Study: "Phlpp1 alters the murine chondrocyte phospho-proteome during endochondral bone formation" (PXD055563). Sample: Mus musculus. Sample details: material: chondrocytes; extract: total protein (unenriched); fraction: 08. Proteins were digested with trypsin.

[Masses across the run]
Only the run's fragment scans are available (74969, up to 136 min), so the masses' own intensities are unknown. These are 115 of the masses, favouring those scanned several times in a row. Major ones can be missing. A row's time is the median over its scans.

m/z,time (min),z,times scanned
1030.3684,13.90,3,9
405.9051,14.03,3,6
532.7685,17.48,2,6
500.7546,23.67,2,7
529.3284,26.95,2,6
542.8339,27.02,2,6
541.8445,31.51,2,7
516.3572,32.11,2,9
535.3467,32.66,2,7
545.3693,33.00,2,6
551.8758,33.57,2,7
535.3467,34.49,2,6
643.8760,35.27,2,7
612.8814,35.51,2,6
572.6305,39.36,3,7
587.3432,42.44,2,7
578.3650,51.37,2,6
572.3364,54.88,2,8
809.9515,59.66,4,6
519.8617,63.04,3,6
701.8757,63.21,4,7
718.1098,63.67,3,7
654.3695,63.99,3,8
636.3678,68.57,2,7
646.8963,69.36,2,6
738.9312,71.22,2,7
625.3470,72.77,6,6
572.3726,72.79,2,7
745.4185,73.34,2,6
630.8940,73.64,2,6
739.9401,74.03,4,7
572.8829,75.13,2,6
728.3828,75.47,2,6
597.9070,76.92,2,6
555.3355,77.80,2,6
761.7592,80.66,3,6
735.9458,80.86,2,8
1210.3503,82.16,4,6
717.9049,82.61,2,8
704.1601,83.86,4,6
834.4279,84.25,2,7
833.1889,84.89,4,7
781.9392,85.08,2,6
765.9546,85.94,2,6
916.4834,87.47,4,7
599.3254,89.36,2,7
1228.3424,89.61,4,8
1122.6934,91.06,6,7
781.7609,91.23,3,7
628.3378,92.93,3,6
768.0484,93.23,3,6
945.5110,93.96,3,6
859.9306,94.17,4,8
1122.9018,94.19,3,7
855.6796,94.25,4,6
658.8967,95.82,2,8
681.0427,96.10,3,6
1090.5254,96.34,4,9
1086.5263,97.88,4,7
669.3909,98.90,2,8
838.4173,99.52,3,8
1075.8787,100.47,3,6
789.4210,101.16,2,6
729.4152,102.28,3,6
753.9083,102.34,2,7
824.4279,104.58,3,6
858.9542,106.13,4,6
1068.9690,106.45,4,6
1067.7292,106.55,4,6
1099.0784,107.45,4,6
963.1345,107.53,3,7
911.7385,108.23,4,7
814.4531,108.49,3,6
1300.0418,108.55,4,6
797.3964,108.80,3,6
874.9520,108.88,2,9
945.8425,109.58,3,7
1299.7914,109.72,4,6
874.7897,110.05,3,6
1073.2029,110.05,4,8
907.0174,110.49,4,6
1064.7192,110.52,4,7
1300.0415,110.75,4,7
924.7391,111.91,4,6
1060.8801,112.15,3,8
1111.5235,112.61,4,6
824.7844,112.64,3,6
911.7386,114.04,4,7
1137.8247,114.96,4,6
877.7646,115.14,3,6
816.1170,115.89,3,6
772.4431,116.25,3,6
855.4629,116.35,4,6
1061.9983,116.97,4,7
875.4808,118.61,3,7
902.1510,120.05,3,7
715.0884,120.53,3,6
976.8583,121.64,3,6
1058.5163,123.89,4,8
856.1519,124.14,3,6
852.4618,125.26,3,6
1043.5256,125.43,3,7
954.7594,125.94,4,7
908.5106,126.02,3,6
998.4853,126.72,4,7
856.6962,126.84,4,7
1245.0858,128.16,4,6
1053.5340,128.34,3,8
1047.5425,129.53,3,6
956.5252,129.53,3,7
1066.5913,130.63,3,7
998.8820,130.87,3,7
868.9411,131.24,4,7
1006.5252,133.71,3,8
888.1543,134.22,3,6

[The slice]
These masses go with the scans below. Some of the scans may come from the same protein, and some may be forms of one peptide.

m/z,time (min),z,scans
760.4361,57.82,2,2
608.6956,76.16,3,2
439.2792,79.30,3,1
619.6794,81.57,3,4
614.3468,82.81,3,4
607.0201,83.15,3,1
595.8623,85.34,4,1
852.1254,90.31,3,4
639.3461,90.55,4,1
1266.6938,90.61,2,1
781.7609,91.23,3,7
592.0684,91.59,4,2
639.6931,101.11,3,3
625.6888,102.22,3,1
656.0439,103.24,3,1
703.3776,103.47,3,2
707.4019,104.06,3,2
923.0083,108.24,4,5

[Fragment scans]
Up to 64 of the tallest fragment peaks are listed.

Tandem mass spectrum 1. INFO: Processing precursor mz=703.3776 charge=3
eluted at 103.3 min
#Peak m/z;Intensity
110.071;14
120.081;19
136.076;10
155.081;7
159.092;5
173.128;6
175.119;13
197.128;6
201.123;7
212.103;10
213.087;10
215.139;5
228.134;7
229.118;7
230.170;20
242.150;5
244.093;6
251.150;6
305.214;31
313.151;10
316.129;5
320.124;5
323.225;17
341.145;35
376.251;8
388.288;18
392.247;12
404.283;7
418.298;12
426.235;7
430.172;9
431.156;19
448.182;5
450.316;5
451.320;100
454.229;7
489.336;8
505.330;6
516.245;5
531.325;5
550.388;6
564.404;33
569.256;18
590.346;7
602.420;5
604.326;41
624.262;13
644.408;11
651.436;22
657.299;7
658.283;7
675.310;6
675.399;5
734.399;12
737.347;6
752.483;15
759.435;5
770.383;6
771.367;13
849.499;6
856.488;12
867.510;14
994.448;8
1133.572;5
Putative IDs:
#1 QGFDLNIPGGEIDTSLK(+304.21) (good, 90%)
Fragment assignments: y1 +K(+304.21) (451.320) | y2 +L (564.404) | y3 +S (651.436) | y4 +T (752.483) | y5 +D (867.510) | b4 (448.182) | b6 +LN (675.310) | y5-H2O (849.499) | b3-NH3 (316.129) | b4-H2O (430.172) | b4-NH3 (431.156) | b6-H2O (657.299) | b6-NH3 (658.283) | b7-H2O (770.383) | b7-NH3 (771.367) | internal PGG (212.103) | internal GGE (244.093) | internal GFD (320.124) | internal PGGE (341.145) | internal PGGEI (454.229) | internal PGGEID (569.256) | immonium F (120.081) | whole tag (305.214)

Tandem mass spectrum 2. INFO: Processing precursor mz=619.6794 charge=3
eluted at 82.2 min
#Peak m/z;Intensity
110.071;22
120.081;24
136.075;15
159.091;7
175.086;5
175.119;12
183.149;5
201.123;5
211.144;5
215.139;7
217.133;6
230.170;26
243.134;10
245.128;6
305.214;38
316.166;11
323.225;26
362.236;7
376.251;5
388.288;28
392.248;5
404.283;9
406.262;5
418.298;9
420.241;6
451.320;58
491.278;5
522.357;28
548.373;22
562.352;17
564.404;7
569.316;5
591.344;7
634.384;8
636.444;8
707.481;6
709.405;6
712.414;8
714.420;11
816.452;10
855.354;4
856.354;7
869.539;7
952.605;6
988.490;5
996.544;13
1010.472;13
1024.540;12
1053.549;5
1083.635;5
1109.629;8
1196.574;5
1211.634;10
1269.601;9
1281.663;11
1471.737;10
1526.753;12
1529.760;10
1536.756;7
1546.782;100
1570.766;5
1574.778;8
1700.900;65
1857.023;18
Putative IDs:
#1 (+304.21)-GEGPEVDVSLPK(+304.21), carrying a sodium ion in place of a proton (+21.982 Da) at an undetermined site (tentative, 40%)
#2 other (tentative, 60%)
Fragment assignments: y1 +K(+304.21) (451.320) | y2 +P (548.373) | y7 (1083.635) | b1 +(+304.21)-G (362.236) | b2 +E (491.278) | b7 (1010.472) | b9 +VS (1196.574) | p (1857.023) | whole tag (305.214)

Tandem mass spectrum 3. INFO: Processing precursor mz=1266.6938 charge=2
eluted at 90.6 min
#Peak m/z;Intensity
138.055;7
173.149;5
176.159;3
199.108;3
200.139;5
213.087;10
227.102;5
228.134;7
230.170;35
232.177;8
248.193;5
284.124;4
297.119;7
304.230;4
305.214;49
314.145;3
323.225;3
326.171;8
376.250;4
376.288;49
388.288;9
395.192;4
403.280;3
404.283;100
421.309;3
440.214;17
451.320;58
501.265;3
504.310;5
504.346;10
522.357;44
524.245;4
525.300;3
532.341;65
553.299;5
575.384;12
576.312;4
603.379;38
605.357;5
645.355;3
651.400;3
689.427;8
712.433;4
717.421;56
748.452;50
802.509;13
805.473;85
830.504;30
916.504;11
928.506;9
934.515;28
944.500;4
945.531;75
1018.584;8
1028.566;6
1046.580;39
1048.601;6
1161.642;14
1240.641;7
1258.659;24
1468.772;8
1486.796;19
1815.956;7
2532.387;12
Putative IDs:
#1 (+304.21)-VQANLDTPDINIEGPEAK(+304.21) (firm, 99%)
Fragment assignments: y1 +K(+304.21) (451.320) | y2 +A (522.357) | y3 +E (651.400) | y4 +P (748.452) | y5 +G (805.473) | y6 +E (934.515) | y8 +NI (1161.642) | y11 +PDI (1486.796) | y14 +LDT (1815.956) | b1 +(+304.21)-V (404.283) | b2 +Q (532.341) | b3 +A (603.379) | b4 +N (717.421) | b5 +L (830.504) | b6 +D (945.531) | b7 +T (1046.580) | b9 +PD (1258.659) | y6-H2O (916.504) | b6-NH3 (928.506) | b7-H2O (1028.566) | b9-H2O (1240.641) | b11-NH3 (1468.772) | a1 (376.288) | a2 (504.346) | a3 (575.384) | a4 (689.427) | a5 (802.509) | a7 (1018.584) | p (2532.387) | internal TP (199.108) | internal NL-CO (200.139) | internal PD (213.087) | internal PE (227.102) | internal NL (228.134) | internal EGP (284.124) | internal QAN (314.145) | internal PDI (326.171) | internal PDIN (440.214) | internal PDINI (553.299) | whole tag (305.214)

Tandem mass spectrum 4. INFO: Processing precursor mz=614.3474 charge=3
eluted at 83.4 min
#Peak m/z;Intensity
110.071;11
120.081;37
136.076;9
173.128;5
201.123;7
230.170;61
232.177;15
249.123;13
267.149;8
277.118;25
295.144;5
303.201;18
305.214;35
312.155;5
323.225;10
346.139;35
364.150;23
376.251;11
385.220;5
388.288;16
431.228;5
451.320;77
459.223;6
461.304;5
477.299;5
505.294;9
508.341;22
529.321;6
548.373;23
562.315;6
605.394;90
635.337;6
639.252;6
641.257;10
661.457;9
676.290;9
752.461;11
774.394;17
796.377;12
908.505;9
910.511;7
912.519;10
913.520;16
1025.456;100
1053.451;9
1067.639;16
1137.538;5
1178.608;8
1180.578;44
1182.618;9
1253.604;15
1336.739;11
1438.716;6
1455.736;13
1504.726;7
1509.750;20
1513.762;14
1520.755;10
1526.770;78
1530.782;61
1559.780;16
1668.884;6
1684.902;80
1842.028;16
Putative IDs:
#1 (+304.21)-AEGPDVAVDLPK(+304.21), carrying a sodium ion in place of a proton (+21.982 Da) at an undetermined site (good, 90%)
Fragment assignments: y1 +K(+304.21) (451.320) | y2 +P (548.373) | y3 +L (661.457) | y7 (1067.639) | y10 +GPD (1336.739) | b1 +(+304.21)-A (376.251) | b2 +E (505.294) | b3 +G (562.315) | b5 +PD (774.394) | b9 (1180.578) | a2 (477.299) | whole tag (305.214)

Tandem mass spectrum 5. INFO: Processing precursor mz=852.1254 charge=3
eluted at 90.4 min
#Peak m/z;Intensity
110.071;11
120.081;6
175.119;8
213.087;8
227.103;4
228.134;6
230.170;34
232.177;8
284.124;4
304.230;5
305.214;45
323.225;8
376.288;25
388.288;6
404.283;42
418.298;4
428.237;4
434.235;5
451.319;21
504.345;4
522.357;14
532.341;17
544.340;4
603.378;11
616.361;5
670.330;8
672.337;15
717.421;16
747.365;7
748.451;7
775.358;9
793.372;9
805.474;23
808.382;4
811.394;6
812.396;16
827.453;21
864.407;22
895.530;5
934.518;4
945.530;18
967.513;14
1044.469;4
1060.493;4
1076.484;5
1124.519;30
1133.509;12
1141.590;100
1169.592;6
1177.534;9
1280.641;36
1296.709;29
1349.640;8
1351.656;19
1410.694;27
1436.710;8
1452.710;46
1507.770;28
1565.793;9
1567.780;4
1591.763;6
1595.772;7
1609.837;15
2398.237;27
Relative to scan 3, this peptide measures about 21.98 Da heavier. Recurring here: that scan's b3, b4, b6, y1, y2, y4, y5 and y6. Shifted by that mass: that scan's b9 to 1280.641.
Putative IDs:
#1 (+304.21)-VQANLDTPDINIEGPEAK(+304.21) with a sodium ion in place of a proton (+21.982 Da) (unlocalised) (good, 90%)
Fragment assignments: y1 +K(+304.21) (451.319) | y2 +A (522.357) | y4 +PE (748.451) | y5 +G (805.474) | y6 +E (934.518) | y12 (1609.837) | b1 +(+304.21)-V (404.283) | b2 +Q (532.341) | b3 +A (603.378) | b4 +N (717.421) | b6 +LD (945.530) | b9 +TPD(+21.98) (1280.641) | b11 +IN (1507.770) | a1 (376.288) | a2 (504.345) | internal EGP (284.124) | whole tag (305.214)

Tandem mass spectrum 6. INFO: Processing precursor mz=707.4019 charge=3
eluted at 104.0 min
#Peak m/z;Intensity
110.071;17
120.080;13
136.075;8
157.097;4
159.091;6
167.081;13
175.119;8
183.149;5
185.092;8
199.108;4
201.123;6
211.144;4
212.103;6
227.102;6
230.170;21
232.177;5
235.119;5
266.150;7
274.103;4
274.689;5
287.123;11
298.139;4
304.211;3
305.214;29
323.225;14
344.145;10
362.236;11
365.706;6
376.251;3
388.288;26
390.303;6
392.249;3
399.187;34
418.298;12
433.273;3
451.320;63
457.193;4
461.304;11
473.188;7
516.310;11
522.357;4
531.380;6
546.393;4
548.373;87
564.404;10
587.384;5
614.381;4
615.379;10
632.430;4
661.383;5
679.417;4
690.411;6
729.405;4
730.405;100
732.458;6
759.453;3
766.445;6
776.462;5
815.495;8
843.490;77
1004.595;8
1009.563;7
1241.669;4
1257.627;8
Putative IDs:
#1 (+304.21)-GPGVDLPSVDLSMPK(+304.21) (firm, 99%)
Fragment assignments: y1 +K(+304.21) (451.320) | y2 +P (548.373) | y2++ (274.689) | y3 +M (679.417) | y4 +S (766.445) | b1 +(+304.21)-G (362.236) | b3 +PG (516.310) | b4 +V (615.379) | b5 +D (730.405) | b6 +L (843.490) | b10 (1241.669) | b8-H2O (1009.563) | a4 (587.384) | a6 (815.495) | internal GV (157.097) | internal PS-H2O (167.081) | internal LP-CO (183.149) | internal PS (185.092) | internal LS (201.123) | internal LP (211.144) | internal PSVD (399.187) | whole tag (305.214)

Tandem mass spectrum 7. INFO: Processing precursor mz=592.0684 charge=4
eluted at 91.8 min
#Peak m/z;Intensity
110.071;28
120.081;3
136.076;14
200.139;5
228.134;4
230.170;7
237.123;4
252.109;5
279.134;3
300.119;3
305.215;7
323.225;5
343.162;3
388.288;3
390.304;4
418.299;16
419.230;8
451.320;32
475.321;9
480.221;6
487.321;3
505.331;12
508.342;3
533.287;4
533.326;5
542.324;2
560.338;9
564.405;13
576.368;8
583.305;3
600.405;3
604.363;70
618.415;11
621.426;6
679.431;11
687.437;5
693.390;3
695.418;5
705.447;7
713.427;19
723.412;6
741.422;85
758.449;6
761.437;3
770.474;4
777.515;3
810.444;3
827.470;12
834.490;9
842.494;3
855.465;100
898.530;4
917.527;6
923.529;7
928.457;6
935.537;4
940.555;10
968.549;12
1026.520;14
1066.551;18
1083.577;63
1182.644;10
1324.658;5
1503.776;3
Putative IDs:
#1 (+304.21)-LDIDTPDIDIHGPEGK(+304.21) + a sodium ion in place of a proton (+21.982 Da) (site open) (tentative, 40%)
#2 other (tentative, 60%)
Fragment assignments: y1 +K(+304.21) (451.320) | y2 +G (508.342) | y11 (1503.776) | b1 +(+304.21)-L (418.299) | b2 +D (533.326) | b4 +ID (761.437) | b9 (1324.658) | a1 (390.304) | a2 (505.331) | a3 (618.415) | immonium H (110.071) | whole tag (305.215)

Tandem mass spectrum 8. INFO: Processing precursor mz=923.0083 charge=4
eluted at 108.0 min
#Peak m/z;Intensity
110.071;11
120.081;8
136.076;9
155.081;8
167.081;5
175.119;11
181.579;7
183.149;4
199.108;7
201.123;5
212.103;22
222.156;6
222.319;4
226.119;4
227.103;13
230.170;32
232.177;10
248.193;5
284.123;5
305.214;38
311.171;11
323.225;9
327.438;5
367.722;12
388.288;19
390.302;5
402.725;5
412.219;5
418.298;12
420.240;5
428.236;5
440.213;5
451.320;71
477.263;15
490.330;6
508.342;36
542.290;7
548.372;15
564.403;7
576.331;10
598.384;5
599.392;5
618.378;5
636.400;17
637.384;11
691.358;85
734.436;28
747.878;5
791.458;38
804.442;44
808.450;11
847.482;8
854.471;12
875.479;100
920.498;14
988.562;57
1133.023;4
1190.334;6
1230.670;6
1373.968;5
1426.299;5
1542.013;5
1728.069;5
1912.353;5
Putative IDs:
#1 (+304.21)-GDVDLALPNVEGDLK(+304.21)GPEIDIEGPEGK(+304.21) (good, 90%)
Fragment assignments: y1 +K(+304.21) (451.320) | y2 +G (508.342) | y3 +E (637.384) | y4 +P (734.436) | y4++ (367.722) | y5 +G (791.458) | y6 +E (920.498) | b2 +(+304.21)-GD (477.263) | b3 +V (576.331) | b4 +D (691.358) | b5 +L (804.442) | b6 +A (875.479) | b7 +L (988.562) | y2-H2O (490.330) | a6 (847.482) | internal GP (155.081) | internal PE-CO (199.108) | internal PN (212.103) | internal PE (227.103) | internal GPE (284.123) | internal PNV (311.171) | internal PNVE (440.213) | whole tag (305.214)

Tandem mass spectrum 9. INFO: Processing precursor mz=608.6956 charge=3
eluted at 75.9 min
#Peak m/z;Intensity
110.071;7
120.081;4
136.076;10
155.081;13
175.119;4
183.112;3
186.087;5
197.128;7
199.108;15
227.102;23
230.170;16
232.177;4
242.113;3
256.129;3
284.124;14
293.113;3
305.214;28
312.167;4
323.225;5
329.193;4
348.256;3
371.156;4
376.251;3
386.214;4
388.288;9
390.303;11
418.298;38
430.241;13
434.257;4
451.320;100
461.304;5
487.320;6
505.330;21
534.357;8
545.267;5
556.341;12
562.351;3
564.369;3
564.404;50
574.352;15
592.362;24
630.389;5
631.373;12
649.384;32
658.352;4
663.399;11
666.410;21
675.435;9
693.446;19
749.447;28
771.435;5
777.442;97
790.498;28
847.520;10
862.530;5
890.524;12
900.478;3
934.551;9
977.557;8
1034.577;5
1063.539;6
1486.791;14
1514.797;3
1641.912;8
Putative IDs:
#1 (+304.21)-LSSGQISGPEIK(+304.21) (firm, 99%)
Fragment assignments: y1 +K(+304.21) (451.320) | y2 +I (564.404) | y3 +E (693.446) | y4 +P (790.498) | y5 +G (847.520) | y6 +S (934.551) | b1 +(+304.21)-L (418.298) | b2 +S (505.330) | b3 +S (592.362) | b4 +G (649.384) | b5 +Q (777.442) | b6 +I (890.524) | b7 +S (977.557) | b8 +G (1034.577) | y3-H2O (675.435) | b2-H2O (487.320) | b3-H2O (574.352) | b4-H2O (631.373) | a1 (390.303) | a3 (564.369) | a5 (749.447) | a6 (862.530) | internal GP (155.081) | internal GQ (186.087) | internal PE-CO (199.108) | internal PE (227.102) | internal SGP (242.113) | internal GPE (284.124) | internal SGPE (371.156) | whole tag (305.214)

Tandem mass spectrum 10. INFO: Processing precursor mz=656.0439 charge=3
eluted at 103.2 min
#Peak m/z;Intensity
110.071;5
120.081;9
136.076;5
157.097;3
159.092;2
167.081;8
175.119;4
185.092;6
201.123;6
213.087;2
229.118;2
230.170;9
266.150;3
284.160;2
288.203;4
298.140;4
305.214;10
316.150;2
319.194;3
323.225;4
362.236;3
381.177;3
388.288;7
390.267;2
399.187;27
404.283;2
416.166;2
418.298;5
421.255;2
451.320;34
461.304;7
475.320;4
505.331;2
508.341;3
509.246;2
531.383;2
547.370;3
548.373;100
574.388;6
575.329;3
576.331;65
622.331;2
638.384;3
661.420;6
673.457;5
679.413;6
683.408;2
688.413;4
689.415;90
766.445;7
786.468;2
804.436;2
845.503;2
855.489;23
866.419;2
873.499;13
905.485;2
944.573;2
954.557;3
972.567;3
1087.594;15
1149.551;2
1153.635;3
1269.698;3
Against scan 6, this peptide measures about 154.07 Da lighter. The peaks in common include that scan's b1, y1, y2, y3 and y4. Shifted by that mass: scan 6's b4 to 461.304 (b2 here), b5 to 576.331 (b3 here), b6 to 689.415 (b4 here), b10 to 1087.594 (b8 here).
Putative IDs:
#1 (+304.21)-GVDLPSVDLSMPK(+304.21) (firm, 99%)
Fragment assignments: y1 +K(+304.21) (451.320) | y2 +P (548.373) | y3 +M (679.413) | y4 +S (766.445) | b1 +(+304.21)-G (362.236) | b2 +V (461.304) | b3 +D (576.331) | b4 +L (689.415) | b5 +P (786.468) | b6 +S (873.499) | b7 +V (972.567) | b8 +D (1087.594) | b6-H2O (855.489) | b7-H2O (954.557) | b10-H2O (1269.698) | a4 (661.420) | a6 (845.503) | a7 (944.573) | internal PS-CO (157.097) | internal PS-H2O (167.081) | internal PS (185.092) | internal LS (201.123) | internal DL (229.118) | internal PSV-H2O (266.150) | internal PSV (284.160) | internal DLS-H2O (298.140) | internal DLS (316.150) | internal PSVD (399.187) | whole tag (305.214)

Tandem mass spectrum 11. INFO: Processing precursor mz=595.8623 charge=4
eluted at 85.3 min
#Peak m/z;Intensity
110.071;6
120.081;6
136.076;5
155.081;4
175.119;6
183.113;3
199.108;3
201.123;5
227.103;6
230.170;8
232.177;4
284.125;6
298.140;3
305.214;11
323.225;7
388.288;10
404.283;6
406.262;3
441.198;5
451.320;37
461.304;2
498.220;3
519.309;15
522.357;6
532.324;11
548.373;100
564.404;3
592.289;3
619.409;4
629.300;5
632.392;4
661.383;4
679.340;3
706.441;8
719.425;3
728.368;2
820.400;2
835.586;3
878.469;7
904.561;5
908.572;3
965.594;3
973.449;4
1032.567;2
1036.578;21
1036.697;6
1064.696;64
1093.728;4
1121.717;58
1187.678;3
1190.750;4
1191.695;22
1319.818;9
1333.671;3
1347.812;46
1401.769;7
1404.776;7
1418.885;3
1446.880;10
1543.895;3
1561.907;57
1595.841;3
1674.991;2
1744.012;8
Putative IDs:
#1 (+304.21)-VDLK(+304.21)GPEVDISAPK(+304.21) (firm, 99%)
Fragment assignments: y1 +K(+304.21) (451.320) | y2 +P (548.373) | y3 +A (619.409) | y4 +S (706.441) | b1 +(+304.21)-V (404.283) | b2 +D (519.309) | b3 +L (632.392) | b4 +K(+304.21) (1064.696) | b5 +G (1121.717) | b7 +PE (1347.812) | b8 +V (1446.880) | b9 +D (1561.907) | b10 +I (1674.991) | b9-H2O (1543.895) | b11-H2O (1744.012) | a4 (1036.697) | a5 (1093.728) | a7 (1319.818) | a8 (1418.885) | internal GP (155.081) | internal IS-H2O (183.113) | internal PE-CO (199.108) | internal IS (201.123) | internal PE (227.103) | internal GPE (284.125) | internal PEVD (441.198) | whole tag (305.214)

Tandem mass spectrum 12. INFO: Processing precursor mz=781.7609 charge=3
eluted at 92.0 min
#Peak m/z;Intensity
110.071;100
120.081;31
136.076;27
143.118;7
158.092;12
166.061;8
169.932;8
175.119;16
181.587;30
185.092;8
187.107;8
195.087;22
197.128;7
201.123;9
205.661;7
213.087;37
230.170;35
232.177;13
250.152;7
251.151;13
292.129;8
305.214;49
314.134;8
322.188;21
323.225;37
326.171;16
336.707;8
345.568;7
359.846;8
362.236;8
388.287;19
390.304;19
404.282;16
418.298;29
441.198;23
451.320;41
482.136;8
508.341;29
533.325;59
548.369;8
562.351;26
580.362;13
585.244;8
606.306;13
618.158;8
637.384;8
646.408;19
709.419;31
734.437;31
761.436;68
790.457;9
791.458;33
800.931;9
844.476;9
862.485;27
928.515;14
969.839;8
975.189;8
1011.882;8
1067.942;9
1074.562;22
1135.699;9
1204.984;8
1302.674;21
Putative IDs:
#1 (+304.21)-LDIDTPDIDIHGPEGK(+304.21) (firm, 99%)
Fragment assignments: y1 +K(+304.21) (451.320) | y2 +G (508.341) | y3 +E (637.384) | y4 +P (734.437) | y5 +G (791.458) | y6 +H (928.515) | b1 +(+304.21)-L (418.298) | b2 +D (533.325) | b3 +I (646.408) | b4 +D (761.436) | b5 +T (862.485) | b7 +PD (1074.562) | b9 +ID (1302.674) | b5-H2O (844.476) | a1 (390.304) | internal PD-CO (185.092) | internal HG (195.087) | internal PD (213.087) | internal IH (251.151) | internal DTP (314.134) | internal PDI (326.171) | internal PDID (441.198) | immonium H (110.071) | whole tag (305.214)

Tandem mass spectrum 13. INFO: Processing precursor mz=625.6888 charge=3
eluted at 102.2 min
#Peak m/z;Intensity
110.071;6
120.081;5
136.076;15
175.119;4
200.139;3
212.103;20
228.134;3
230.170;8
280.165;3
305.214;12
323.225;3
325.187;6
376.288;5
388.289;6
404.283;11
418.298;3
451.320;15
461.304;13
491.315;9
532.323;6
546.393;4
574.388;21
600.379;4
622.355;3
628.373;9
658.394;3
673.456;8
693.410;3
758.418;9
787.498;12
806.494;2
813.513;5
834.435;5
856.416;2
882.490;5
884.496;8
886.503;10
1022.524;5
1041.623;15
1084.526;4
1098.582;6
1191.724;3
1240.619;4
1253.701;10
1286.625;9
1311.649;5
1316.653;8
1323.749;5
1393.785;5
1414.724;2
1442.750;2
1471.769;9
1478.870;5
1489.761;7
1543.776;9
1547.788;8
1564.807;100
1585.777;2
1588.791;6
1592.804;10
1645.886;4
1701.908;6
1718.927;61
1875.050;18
Putative IDs:
#1 (+304.21)-VSMPDVELNLK(+304.21) with a sodium ion in place of a proton (+21.982 Da); the site is not settled (good, 90%)
Fragment assignments: y1 +K(+304.21) (451.320) | y6 (1041.623) | y8 +PD (1253.701) | y10 +SM (1471.769) | b1 +(+304.21)-V (404.283) | b2 +S (491.315) | b3 +M (622.355) | b5 +PD (834.435) | b7 +VE(+21.98) (1084.526) | b9 +LN (1311.649) | y2-H2O (546.393) | a1 (376.288) | p (1875.050) | whole tag (305.214)

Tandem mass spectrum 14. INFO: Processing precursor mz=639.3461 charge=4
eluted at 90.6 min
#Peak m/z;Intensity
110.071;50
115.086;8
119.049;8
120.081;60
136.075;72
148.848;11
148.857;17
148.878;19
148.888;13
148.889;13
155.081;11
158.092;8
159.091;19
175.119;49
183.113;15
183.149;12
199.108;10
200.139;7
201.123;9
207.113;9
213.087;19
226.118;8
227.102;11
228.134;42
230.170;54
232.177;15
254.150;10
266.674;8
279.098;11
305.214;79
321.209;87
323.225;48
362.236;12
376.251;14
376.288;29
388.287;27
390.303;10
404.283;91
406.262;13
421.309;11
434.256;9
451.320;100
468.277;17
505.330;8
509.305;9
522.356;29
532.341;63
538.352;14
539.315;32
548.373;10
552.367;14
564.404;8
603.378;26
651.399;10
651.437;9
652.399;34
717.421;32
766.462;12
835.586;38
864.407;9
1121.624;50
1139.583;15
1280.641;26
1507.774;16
The same neutral mass as scan 5, at another charge and at about the same time. Shared peaks include that scan's b1, b2, b3, b4, b9, b11, y1 and y2.
Putative IDs:
#1 (+304.21)-VQANLDTPDINIEGPEAK(+304.21) plus a sodium ion in place of a proton (+21.982 Da), site not determined (good, 90%)
Fragment assignments: y1 +K(+304.21) (451.320) | y2 +A (522.356) | y3 +E (651.399) | b1 +(+304.21)-V (404.283) | b2 +Q (532.341) | b3 +A (603.378) | b4 +N (717.421) | b9 (1280.641) | b11 +IN (1507.774) | y2-NH3 (505.330) | a1 (376.288) | whole tag (305.214)

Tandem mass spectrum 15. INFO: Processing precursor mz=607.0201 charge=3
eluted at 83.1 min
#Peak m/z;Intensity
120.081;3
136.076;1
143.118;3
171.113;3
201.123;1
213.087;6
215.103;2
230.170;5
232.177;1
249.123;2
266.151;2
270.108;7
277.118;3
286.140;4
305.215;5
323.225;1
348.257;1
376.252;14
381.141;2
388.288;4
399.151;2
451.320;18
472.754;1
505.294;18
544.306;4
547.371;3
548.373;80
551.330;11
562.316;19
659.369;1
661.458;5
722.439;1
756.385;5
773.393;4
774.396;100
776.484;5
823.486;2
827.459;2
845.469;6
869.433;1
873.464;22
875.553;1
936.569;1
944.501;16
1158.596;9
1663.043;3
Against scan 4, the neutral mass is about 21.98 Da lighter. The peaks in common include that scan's b1, b2, b3, b5, y1, y2 and y3. Shifted by that mass: scan 4's b9 to 1158.596.
Putative IDs:
#1 (+304.21)-AEGPDVAVDLPK(+304.21) (firm, 99%)
Fragment assignments: y1 +K(+304.21) (451.320) | y2 +P (548.373) | y3 +L (661.458) | y4 +D (776.484) | y5 +V (875.553) | b1 +(+304.21)-A (376.252) | b2 +E (505.294) | b3 +G (562.316) | b4 +P (659.369) | b5 +D (774.396) | b6 +V (873.464) | b7 +A (944.501) | b9 +VD (1158.596) | b3-H2O (544.306) | b5-H2O (756.385) | a1 (348.257) | a6 (845.469) | internal VA-CO (143.118) | internal VA (171.113) | internal PD (213.087) | internal DV (215.103) | internal GPD (270.108) | internal DVA (286.140) | internal EGPD (399.151) | whole tag (305.215)

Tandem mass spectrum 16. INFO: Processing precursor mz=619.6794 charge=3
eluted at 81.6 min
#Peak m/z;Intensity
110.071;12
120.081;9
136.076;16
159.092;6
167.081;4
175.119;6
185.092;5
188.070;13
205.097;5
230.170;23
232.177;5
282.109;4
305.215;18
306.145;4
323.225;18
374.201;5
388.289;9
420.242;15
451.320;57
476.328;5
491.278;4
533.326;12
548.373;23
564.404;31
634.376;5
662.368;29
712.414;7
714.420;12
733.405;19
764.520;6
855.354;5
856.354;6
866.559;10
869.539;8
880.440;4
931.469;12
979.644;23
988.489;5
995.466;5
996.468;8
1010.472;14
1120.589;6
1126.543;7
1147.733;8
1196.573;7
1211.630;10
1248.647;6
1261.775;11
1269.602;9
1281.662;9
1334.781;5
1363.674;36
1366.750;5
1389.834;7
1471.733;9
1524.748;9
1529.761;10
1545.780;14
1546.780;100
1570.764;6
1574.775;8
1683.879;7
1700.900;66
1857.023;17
Putative IDs:
#1 (+304.21)-DIEAM(+15.99)DPSILK(+304.21) at M+1 (good, 90%)
Fragment assignments: y1 +K(+304.21) (451.320) | y2 +L (564.404) | y4 +SI (764.520) | b1 +(+304.21)-D (420.242) | b2 +I (533.326) | b3 +E (662.368) | b4 +A (733.405) | b5 +M(+15.99) (880.440) | b6 +D (995.466) | b6-CH4SO (931.469) | a3 (634.376) | whole tag (305.215) | b6 iso1 (996.468)

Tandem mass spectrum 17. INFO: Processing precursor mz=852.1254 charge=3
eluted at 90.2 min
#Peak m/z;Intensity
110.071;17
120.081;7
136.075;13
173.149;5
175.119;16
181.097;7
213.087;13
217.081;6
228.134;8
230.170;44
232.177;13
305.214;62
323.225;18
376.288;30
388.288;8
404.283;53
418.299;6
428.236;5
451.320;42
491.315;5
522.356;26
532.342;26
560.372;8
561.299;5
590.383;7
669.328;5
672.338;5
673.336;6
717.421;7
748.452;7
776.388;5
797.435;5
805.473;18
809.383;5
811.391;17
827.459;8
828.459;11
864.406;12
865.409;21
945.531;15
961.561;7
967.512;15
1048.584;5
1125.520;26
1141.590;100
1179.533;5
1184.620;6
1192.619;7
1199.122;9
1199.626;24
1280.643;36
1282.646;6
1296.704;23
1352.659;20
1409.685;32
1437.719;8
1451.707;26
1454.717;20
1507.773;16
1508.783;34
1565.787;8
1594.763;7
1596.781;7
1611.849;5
The same precursor as scan 5 and at about the same time. The peaks in common include that scan's b4, b6, b9, b11, y1, y2, y4 and y5.
Putative IDs:
#1 (+304.21)-VQANLDTPDINIEGPEAK(+304.21) with a sodium ion in place of a proton (+21.982 Da) (unlocalised) (good, 90%)
Fragment assignments: y1 +K(+304.21) (451.320) | y2 +A (522.356) | y4 +PE (748.452) | y5 +G (805.473) | y11 (1508.783) | b1 +(+304.21)-V (404.283) | b2 +Q (532.342) | b4 +AN (717.421) | b6 +LD (945.531) | b9 +TPD(+21.98) (1280.643) | b11 +IN (1507.773) | a1 (376.288) | whole tag (305.214)

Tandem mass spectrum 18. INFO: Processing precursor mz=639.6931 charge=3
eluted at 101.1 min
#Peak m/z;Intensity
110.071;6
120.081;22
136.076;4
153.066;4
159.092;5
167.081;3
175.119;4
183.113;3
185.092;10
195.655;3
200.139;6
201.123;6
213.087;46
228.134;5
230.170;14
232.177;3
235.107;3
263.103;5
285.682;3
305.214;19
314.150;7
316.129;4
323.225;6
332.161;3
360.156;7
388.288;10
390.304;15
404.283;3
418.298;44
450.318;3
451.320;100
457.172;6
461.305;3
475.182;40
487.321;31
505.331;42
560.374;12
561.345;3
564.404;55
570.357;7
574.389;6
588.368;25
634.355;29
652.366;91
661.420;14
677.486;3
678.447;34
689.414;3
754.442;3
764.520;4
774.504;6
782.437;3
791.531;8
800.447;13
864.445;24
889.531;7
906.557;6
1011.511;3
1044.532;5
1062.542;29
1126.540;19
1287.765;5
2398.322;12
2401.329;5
Putative IDs:
#1 (+304.21)-ISM(+15.99)PDFDLNLK(+304.21) (firm, 99%)
Fragment assignments: y1 +K(+304.21) (451.320) | y2 +L (564.404) | y3 +N (678.447) | y4 +L (791.531) | y5 +D (906.557) | b1 +(+304.21)-I (418.298) | b2 +S (505.331) | b3 +M(+15.99) (652.366) | b5 +PD (864.445) | b6 +F (1011.511) | b7 +D (1126.540) | y3-NH3 (661.420) | y4-NH3 (774.504) | y5-NH3 (889.531) | b2-H2O (487.321) | b3-CH4SO (588.368) | b3-H2O (634.355) | b5-CH4SO (800.447) | b7-CH4SO (1062.542) | a1 (390.304) | internal PD-CO (185.092) | internal LN-CO (200.139) | internal PD (213.087) | internal LN (228.134) | internal DF-CO (235.107) | internal DF (263.103) | internal PDF (360.156) | internal PDFD (475.182) | immonium F (120.081) | whole tag (305.214)

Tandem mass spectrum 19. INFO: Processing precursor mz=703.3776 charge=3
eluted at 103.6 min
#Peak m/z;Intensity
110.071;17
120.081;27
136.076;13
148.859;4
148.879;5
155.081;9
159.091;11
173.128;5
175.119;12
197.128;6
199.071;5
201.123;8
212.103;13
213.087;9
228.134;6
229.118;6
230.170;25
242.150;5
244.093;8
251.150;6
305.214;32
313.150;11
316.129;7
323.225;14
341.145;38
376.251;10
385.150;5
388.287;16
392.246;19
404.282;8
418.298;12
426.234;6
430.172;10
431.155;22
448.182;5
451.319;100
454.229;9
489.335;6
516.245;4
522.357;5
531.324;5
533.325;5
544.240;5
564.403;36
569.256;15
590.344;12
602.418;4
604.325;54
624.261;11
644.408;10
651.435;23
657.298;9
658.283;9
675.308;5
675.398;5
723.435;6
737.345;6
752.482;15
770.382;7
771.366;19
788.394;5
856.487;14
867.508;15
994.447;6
The same precursor as scan 1 and at about the same time. Shared peaks include that scan's b4, b6, y1, y2, y3, y4 and y5.
Putative IDs:
#1 QGFDLNIPGGEIDTSLK(+304.21) (firm, 99%)
Fragment assignments: y1 +K(+304.21) (451.319) | y2 +L (564.403) | y3 +S (651.435) | y4 +T (752.482) | y5 +D (867.508) | b4 (448.182) | b6 +LN (675.308) | b7 +I (788.394) | b3-NH3 (316.129) | b4-H2O (430.172) | b4-NH3 (431.155) | b5-NH3 (544.240) | b6-H2O (657.298) | b6-NH3 (658.283) | b7-H2O (770.382) | b7-NH3 (771.366) | internal PGG (212.103) | internal GGE (244.093) | internal PGGE (341.145) | internal PGGEI (454.229) | internal PGGEID (569.256) | immonium F (120.081) | whole tag (305.214)

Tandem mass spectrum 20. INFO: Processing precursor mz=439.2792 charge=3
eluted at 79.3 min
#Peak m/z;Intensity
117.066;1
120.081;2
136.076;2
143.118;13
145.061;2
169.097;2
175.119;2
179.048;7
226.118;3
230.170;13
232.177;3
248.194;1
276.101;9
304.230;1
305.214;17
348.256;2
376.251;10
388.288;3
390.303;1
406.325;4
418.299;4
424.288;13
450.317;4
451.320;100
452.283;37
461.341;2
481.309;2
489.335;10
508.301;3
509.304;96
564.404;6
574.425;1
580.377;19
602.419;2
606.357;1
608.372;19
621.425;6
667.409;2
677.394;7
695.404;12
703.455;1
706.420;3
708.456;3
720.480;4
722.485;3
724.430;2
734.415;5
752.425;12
Putative IDs:
#1 (+304.21)-FGVSGIK(+304.21) (firm, 99%)
Fragment assignments: y1 +K(+304.21) (451.320) | y2 +I (564.404) | y3 +G (621.425) | y4 +S (708.456) | b1 +(+304.21)-F (452.283) | b2 +G (509.304) | b3 +V (608.372) | b4 +S (695.404) | b5 +G (752.425) | b4-H2O (677.394) | b5-H2O (734.415) | a1 (424.288) | a2 (481.309) | a3 (580.377) | a4 (667.409) | a5 (724.430) | internal SG-CO (117.066) | internal SG (145.061) | immonium F (120.081) | whole tag (305.214)

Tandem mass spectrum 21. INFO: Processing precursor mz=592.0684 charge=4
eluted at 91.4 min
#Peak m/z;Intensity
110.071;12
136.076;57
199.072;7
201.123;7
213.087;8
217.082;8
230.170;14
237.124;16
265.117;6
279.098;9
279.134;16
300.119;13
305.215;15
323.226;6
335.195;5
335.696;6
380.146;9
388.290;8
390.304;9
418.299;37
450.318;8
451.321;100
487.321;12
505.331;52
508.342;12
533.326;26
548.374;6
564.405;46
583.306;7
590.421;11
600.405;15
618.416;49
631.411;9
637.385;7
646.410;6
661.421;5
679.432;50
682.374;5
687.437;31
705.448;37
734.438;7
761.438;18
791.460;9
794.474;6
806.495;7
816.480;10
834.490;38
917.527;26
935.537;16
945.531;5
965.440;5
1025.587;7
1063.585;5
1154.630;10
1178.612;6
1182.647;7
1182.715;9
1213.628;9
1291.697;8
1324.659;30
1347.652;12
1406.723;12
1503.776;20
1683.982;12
Against scan 12, this peptide measures about 21.98 Da heavier. The peaks in common include scan 12's b2, b3, b4, y1, y2, y3, y4 and y5. Shifted by that mass: that scan's b9 to 1324.659.
Putative IDs:
#1 (+304.21)-LDIDTPDIDIHGPEGK(+304.21) and a sodium ion in place of a proton (+21.982 Da), position not fixed by the fragments (good, 90%)
Fragment assignments: y1 +K(+304.21) (451.321) | y2 +G (508.342) | y3 +E (637.385) | y4 +P (734.438) | y5 +G (791.460) | y8 +D(+21.98)IH (1178.612) | y9 +I (1291.697) | y10 +D (1406.723) | y11 +P (1503.776) | b1 +(+304.21)-L (418.299) | b2 +D (533.326) | b3 +I (646.410) | b4 +D (761.438) | b9 (1324.659) | a1 (390.304) | a2 (505.331) | a3 (618.416) | immonium H (110.071) | whole tag (305.215)

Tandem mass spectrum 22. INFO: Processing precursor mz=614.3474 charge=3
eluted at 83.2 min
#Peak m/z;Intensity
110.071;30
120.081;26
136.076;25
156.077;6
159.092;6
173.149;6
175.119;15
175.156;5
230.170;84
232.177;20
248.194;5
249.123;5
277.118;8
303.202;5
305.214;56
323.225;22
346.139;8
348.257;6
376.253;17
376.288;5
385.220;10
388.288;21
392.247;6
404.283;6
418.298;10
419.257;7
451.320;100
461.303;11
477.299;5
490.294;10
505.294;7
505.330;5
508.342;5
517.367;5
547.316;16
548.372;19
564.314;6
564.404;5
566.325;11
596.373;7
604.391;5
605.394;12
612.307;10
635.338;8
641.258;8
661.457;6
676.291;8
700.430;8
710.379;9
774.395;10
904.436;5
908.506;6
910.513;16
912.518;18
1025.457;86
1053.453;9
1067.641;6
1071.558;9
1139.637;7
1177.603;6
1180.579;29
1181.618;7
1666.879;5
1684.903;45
The same precursor as scan 4 and at about the same time. The peaks in common include that scan's b1, b2, b5, b9, y1, y2, y3 and y7.
Putative IDs:
#1 (+304.21)-AEGPDVAVDLPK(+304.21), carrying a sodium ion in place of a proton (+21.982 Da) at an undetermined site (good, 90%)
Fragment assignments: y1 +K(+304.21) (451.320) | y2 +P (548.372) | y3 +L (661.457) | y7 (1067.641) | b1 +(+304.21)-A (376.253) | b2 +E (505.294) | b5 +GPD (774.395) | b9 (1180.579) | a1 (348.257) | a2 (477.299) | whole tag (305.214)

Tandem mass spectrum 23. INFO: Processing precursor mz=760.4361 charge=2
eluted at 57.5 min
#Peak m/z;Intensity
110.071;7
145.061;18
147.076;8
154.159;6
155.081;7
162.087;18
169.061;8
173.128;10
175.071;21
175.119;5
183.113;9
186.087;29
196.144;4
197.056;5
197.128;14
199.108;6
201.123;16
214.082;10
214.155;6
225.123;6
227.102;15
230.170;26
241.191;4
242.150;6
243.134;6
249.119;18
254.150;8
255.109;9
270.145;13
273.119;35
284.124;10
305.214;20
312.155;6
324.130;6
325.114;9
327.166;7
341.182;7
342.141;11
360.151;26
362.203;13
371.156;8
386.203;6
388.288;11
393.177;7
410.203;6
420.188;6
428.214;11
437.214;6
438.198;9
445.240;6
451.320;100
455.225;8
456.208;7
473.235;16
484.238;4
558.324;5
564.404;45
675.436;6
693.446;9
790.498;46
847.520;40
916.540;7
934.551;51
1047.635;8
Compared with scan 9, the neutral mass is about 304.21 Da lighter. Recurring here: scan 9's y1, y2, y3, y4, y5 and y6. Shifted by that mass: scan 9's b2 to 201.123, b5 to 473.235.
Putative IDs:
#1 LSSGQISGPEIK(+304.21) (firm, 99%)
Fragment assignments: y1 +K(+304.21) (451.320) | y2 +I (564.404) | y3 +E (693.446) | y4 +P (790.498) | y5 +G (847.520) | y6 +S (934.551) | y7 +I (1047.635) | b2 +LS (201.123) | b5 +SGQ (473.235) | y3-H2O (675.436) | y6-H2O (916.540) | b2-H2O (183.113) | b3-H2O (270.145) | b4-H2O (327.166) | b5-H2O (455.225) | b5-NH3 (456.208) | a2 (173.128) | a5 (445.240) | internal SG (145.061) | internal SS-CO (147.076) | internal GP (155.081) | internal SS (175.071) | internal GQ (186.087) | internal PE-CO (199.108) | internal QI-CO (214.155) | internal EI-H2O (225.123) | internal PE (227.102) | internal QI (242.150) | internal EI (243.134) | internal SGQ-H2O (255.109) | internal SGQ (273.119) | internal GPE (284.124) | internal SSGQ (360.151) | internal SGPE (371.156) | internal SGQI (386.203) | whole tag (305.214)

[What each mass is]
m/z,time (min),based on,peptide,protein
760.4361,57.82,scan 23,LSSGQISGPEIK(+304.21),Ahnak
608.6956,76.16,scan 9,(+304.21)-LSSGQISGPEIK(+304.21),Ahnak
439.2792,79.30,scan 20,(+304.21)-FGVSGIK(+304.21),Ahnak
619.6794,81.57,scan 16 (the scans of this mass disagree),(+304.21)-DIEAM(+15.99)DPSILK(+304.21) at M+1,Nsf
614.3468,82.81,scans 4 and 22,"(+304.21)-AEGPDVAVDLPK(+304.21) and a sodium ion in place of a proton (+21.982 Da), position not fixed by the fragments",Ahnak
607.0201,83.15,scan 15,(+304.21)-AEGPDVAVDLPK(+304.21),Ahnak
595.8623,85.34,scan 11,(+304.21)-VDLK(+304.21)GPEVDISAPK(+304.21),Ahnak
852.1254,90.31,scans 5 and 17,"(+304.21)-VQANLDTPDINIEGPEAK(+304.21) and a sodium ion in place of a proton (+21.982 Da), position not fixed by the fragments",Ahnak
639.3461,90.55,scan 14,(+304.21)-VQANLDTPDINIEGPEAK(+304.21) with a sodium ion in place of a proton (+21.982 Da); the site is not settled,Ahnak
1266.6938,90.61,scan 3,(+304.21)-VQANLDTPDINIEGPEAK(+304.21),Ahnak
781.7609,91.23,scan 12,(+304.21)-LDIDTPDIDIHGPEGK(+304.21),Ahnak
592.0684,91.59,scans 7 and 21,"(+304.21)-LDIDTPDIDIHGPEGK(+304.21), carrying a sodium ion in place of a proton (+21.982 Da) at an undetermined site",Ahnak
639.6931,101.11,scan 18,(+304.21)-ISM(+15.99)PDFDLNLK(+304.21),Ahnak
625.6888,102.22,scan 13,(+304.21)-VSMPDVELNLK(+304.21) with a sodium ion in place of a proton (+21.982 Da) (unlocalised),Ahnak
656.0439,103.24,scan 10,(+304.21)-GVDLPSVDLSMPK(+304.21),Ahnak
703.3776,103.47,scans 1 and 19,QGFDLNIPGGEIDTSLK(+304.21),Ahnak
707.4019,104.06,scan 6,(+304.21)-GPGVDLPSVDLSMPK(+304.21),Ahnak
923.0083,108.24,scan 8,(+304.21)-GDVDLALPNVEGDLK(+304.21)GPEIDIEGPEGK(+304.21),Ahnak

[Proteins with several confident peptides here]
- Scans 1, 3, 4, 5, 6, 8, 9, 10, 11, 12, 13, 14, 15, 17, 18, 19, 20, 21, 22 and 23: 12 peptides of AHNAK nucleoprotein (Ahnak, E9Q616). These scans cover residues 3055-3068, 3143-3153, 3210-3228, 4237-4247, 4253-4279, 4338-4353, 4820-4836, 4944-4961, 5062-5076 and 5286-5297 of its 5656 residues. Scans 2 and 7 may belong here too.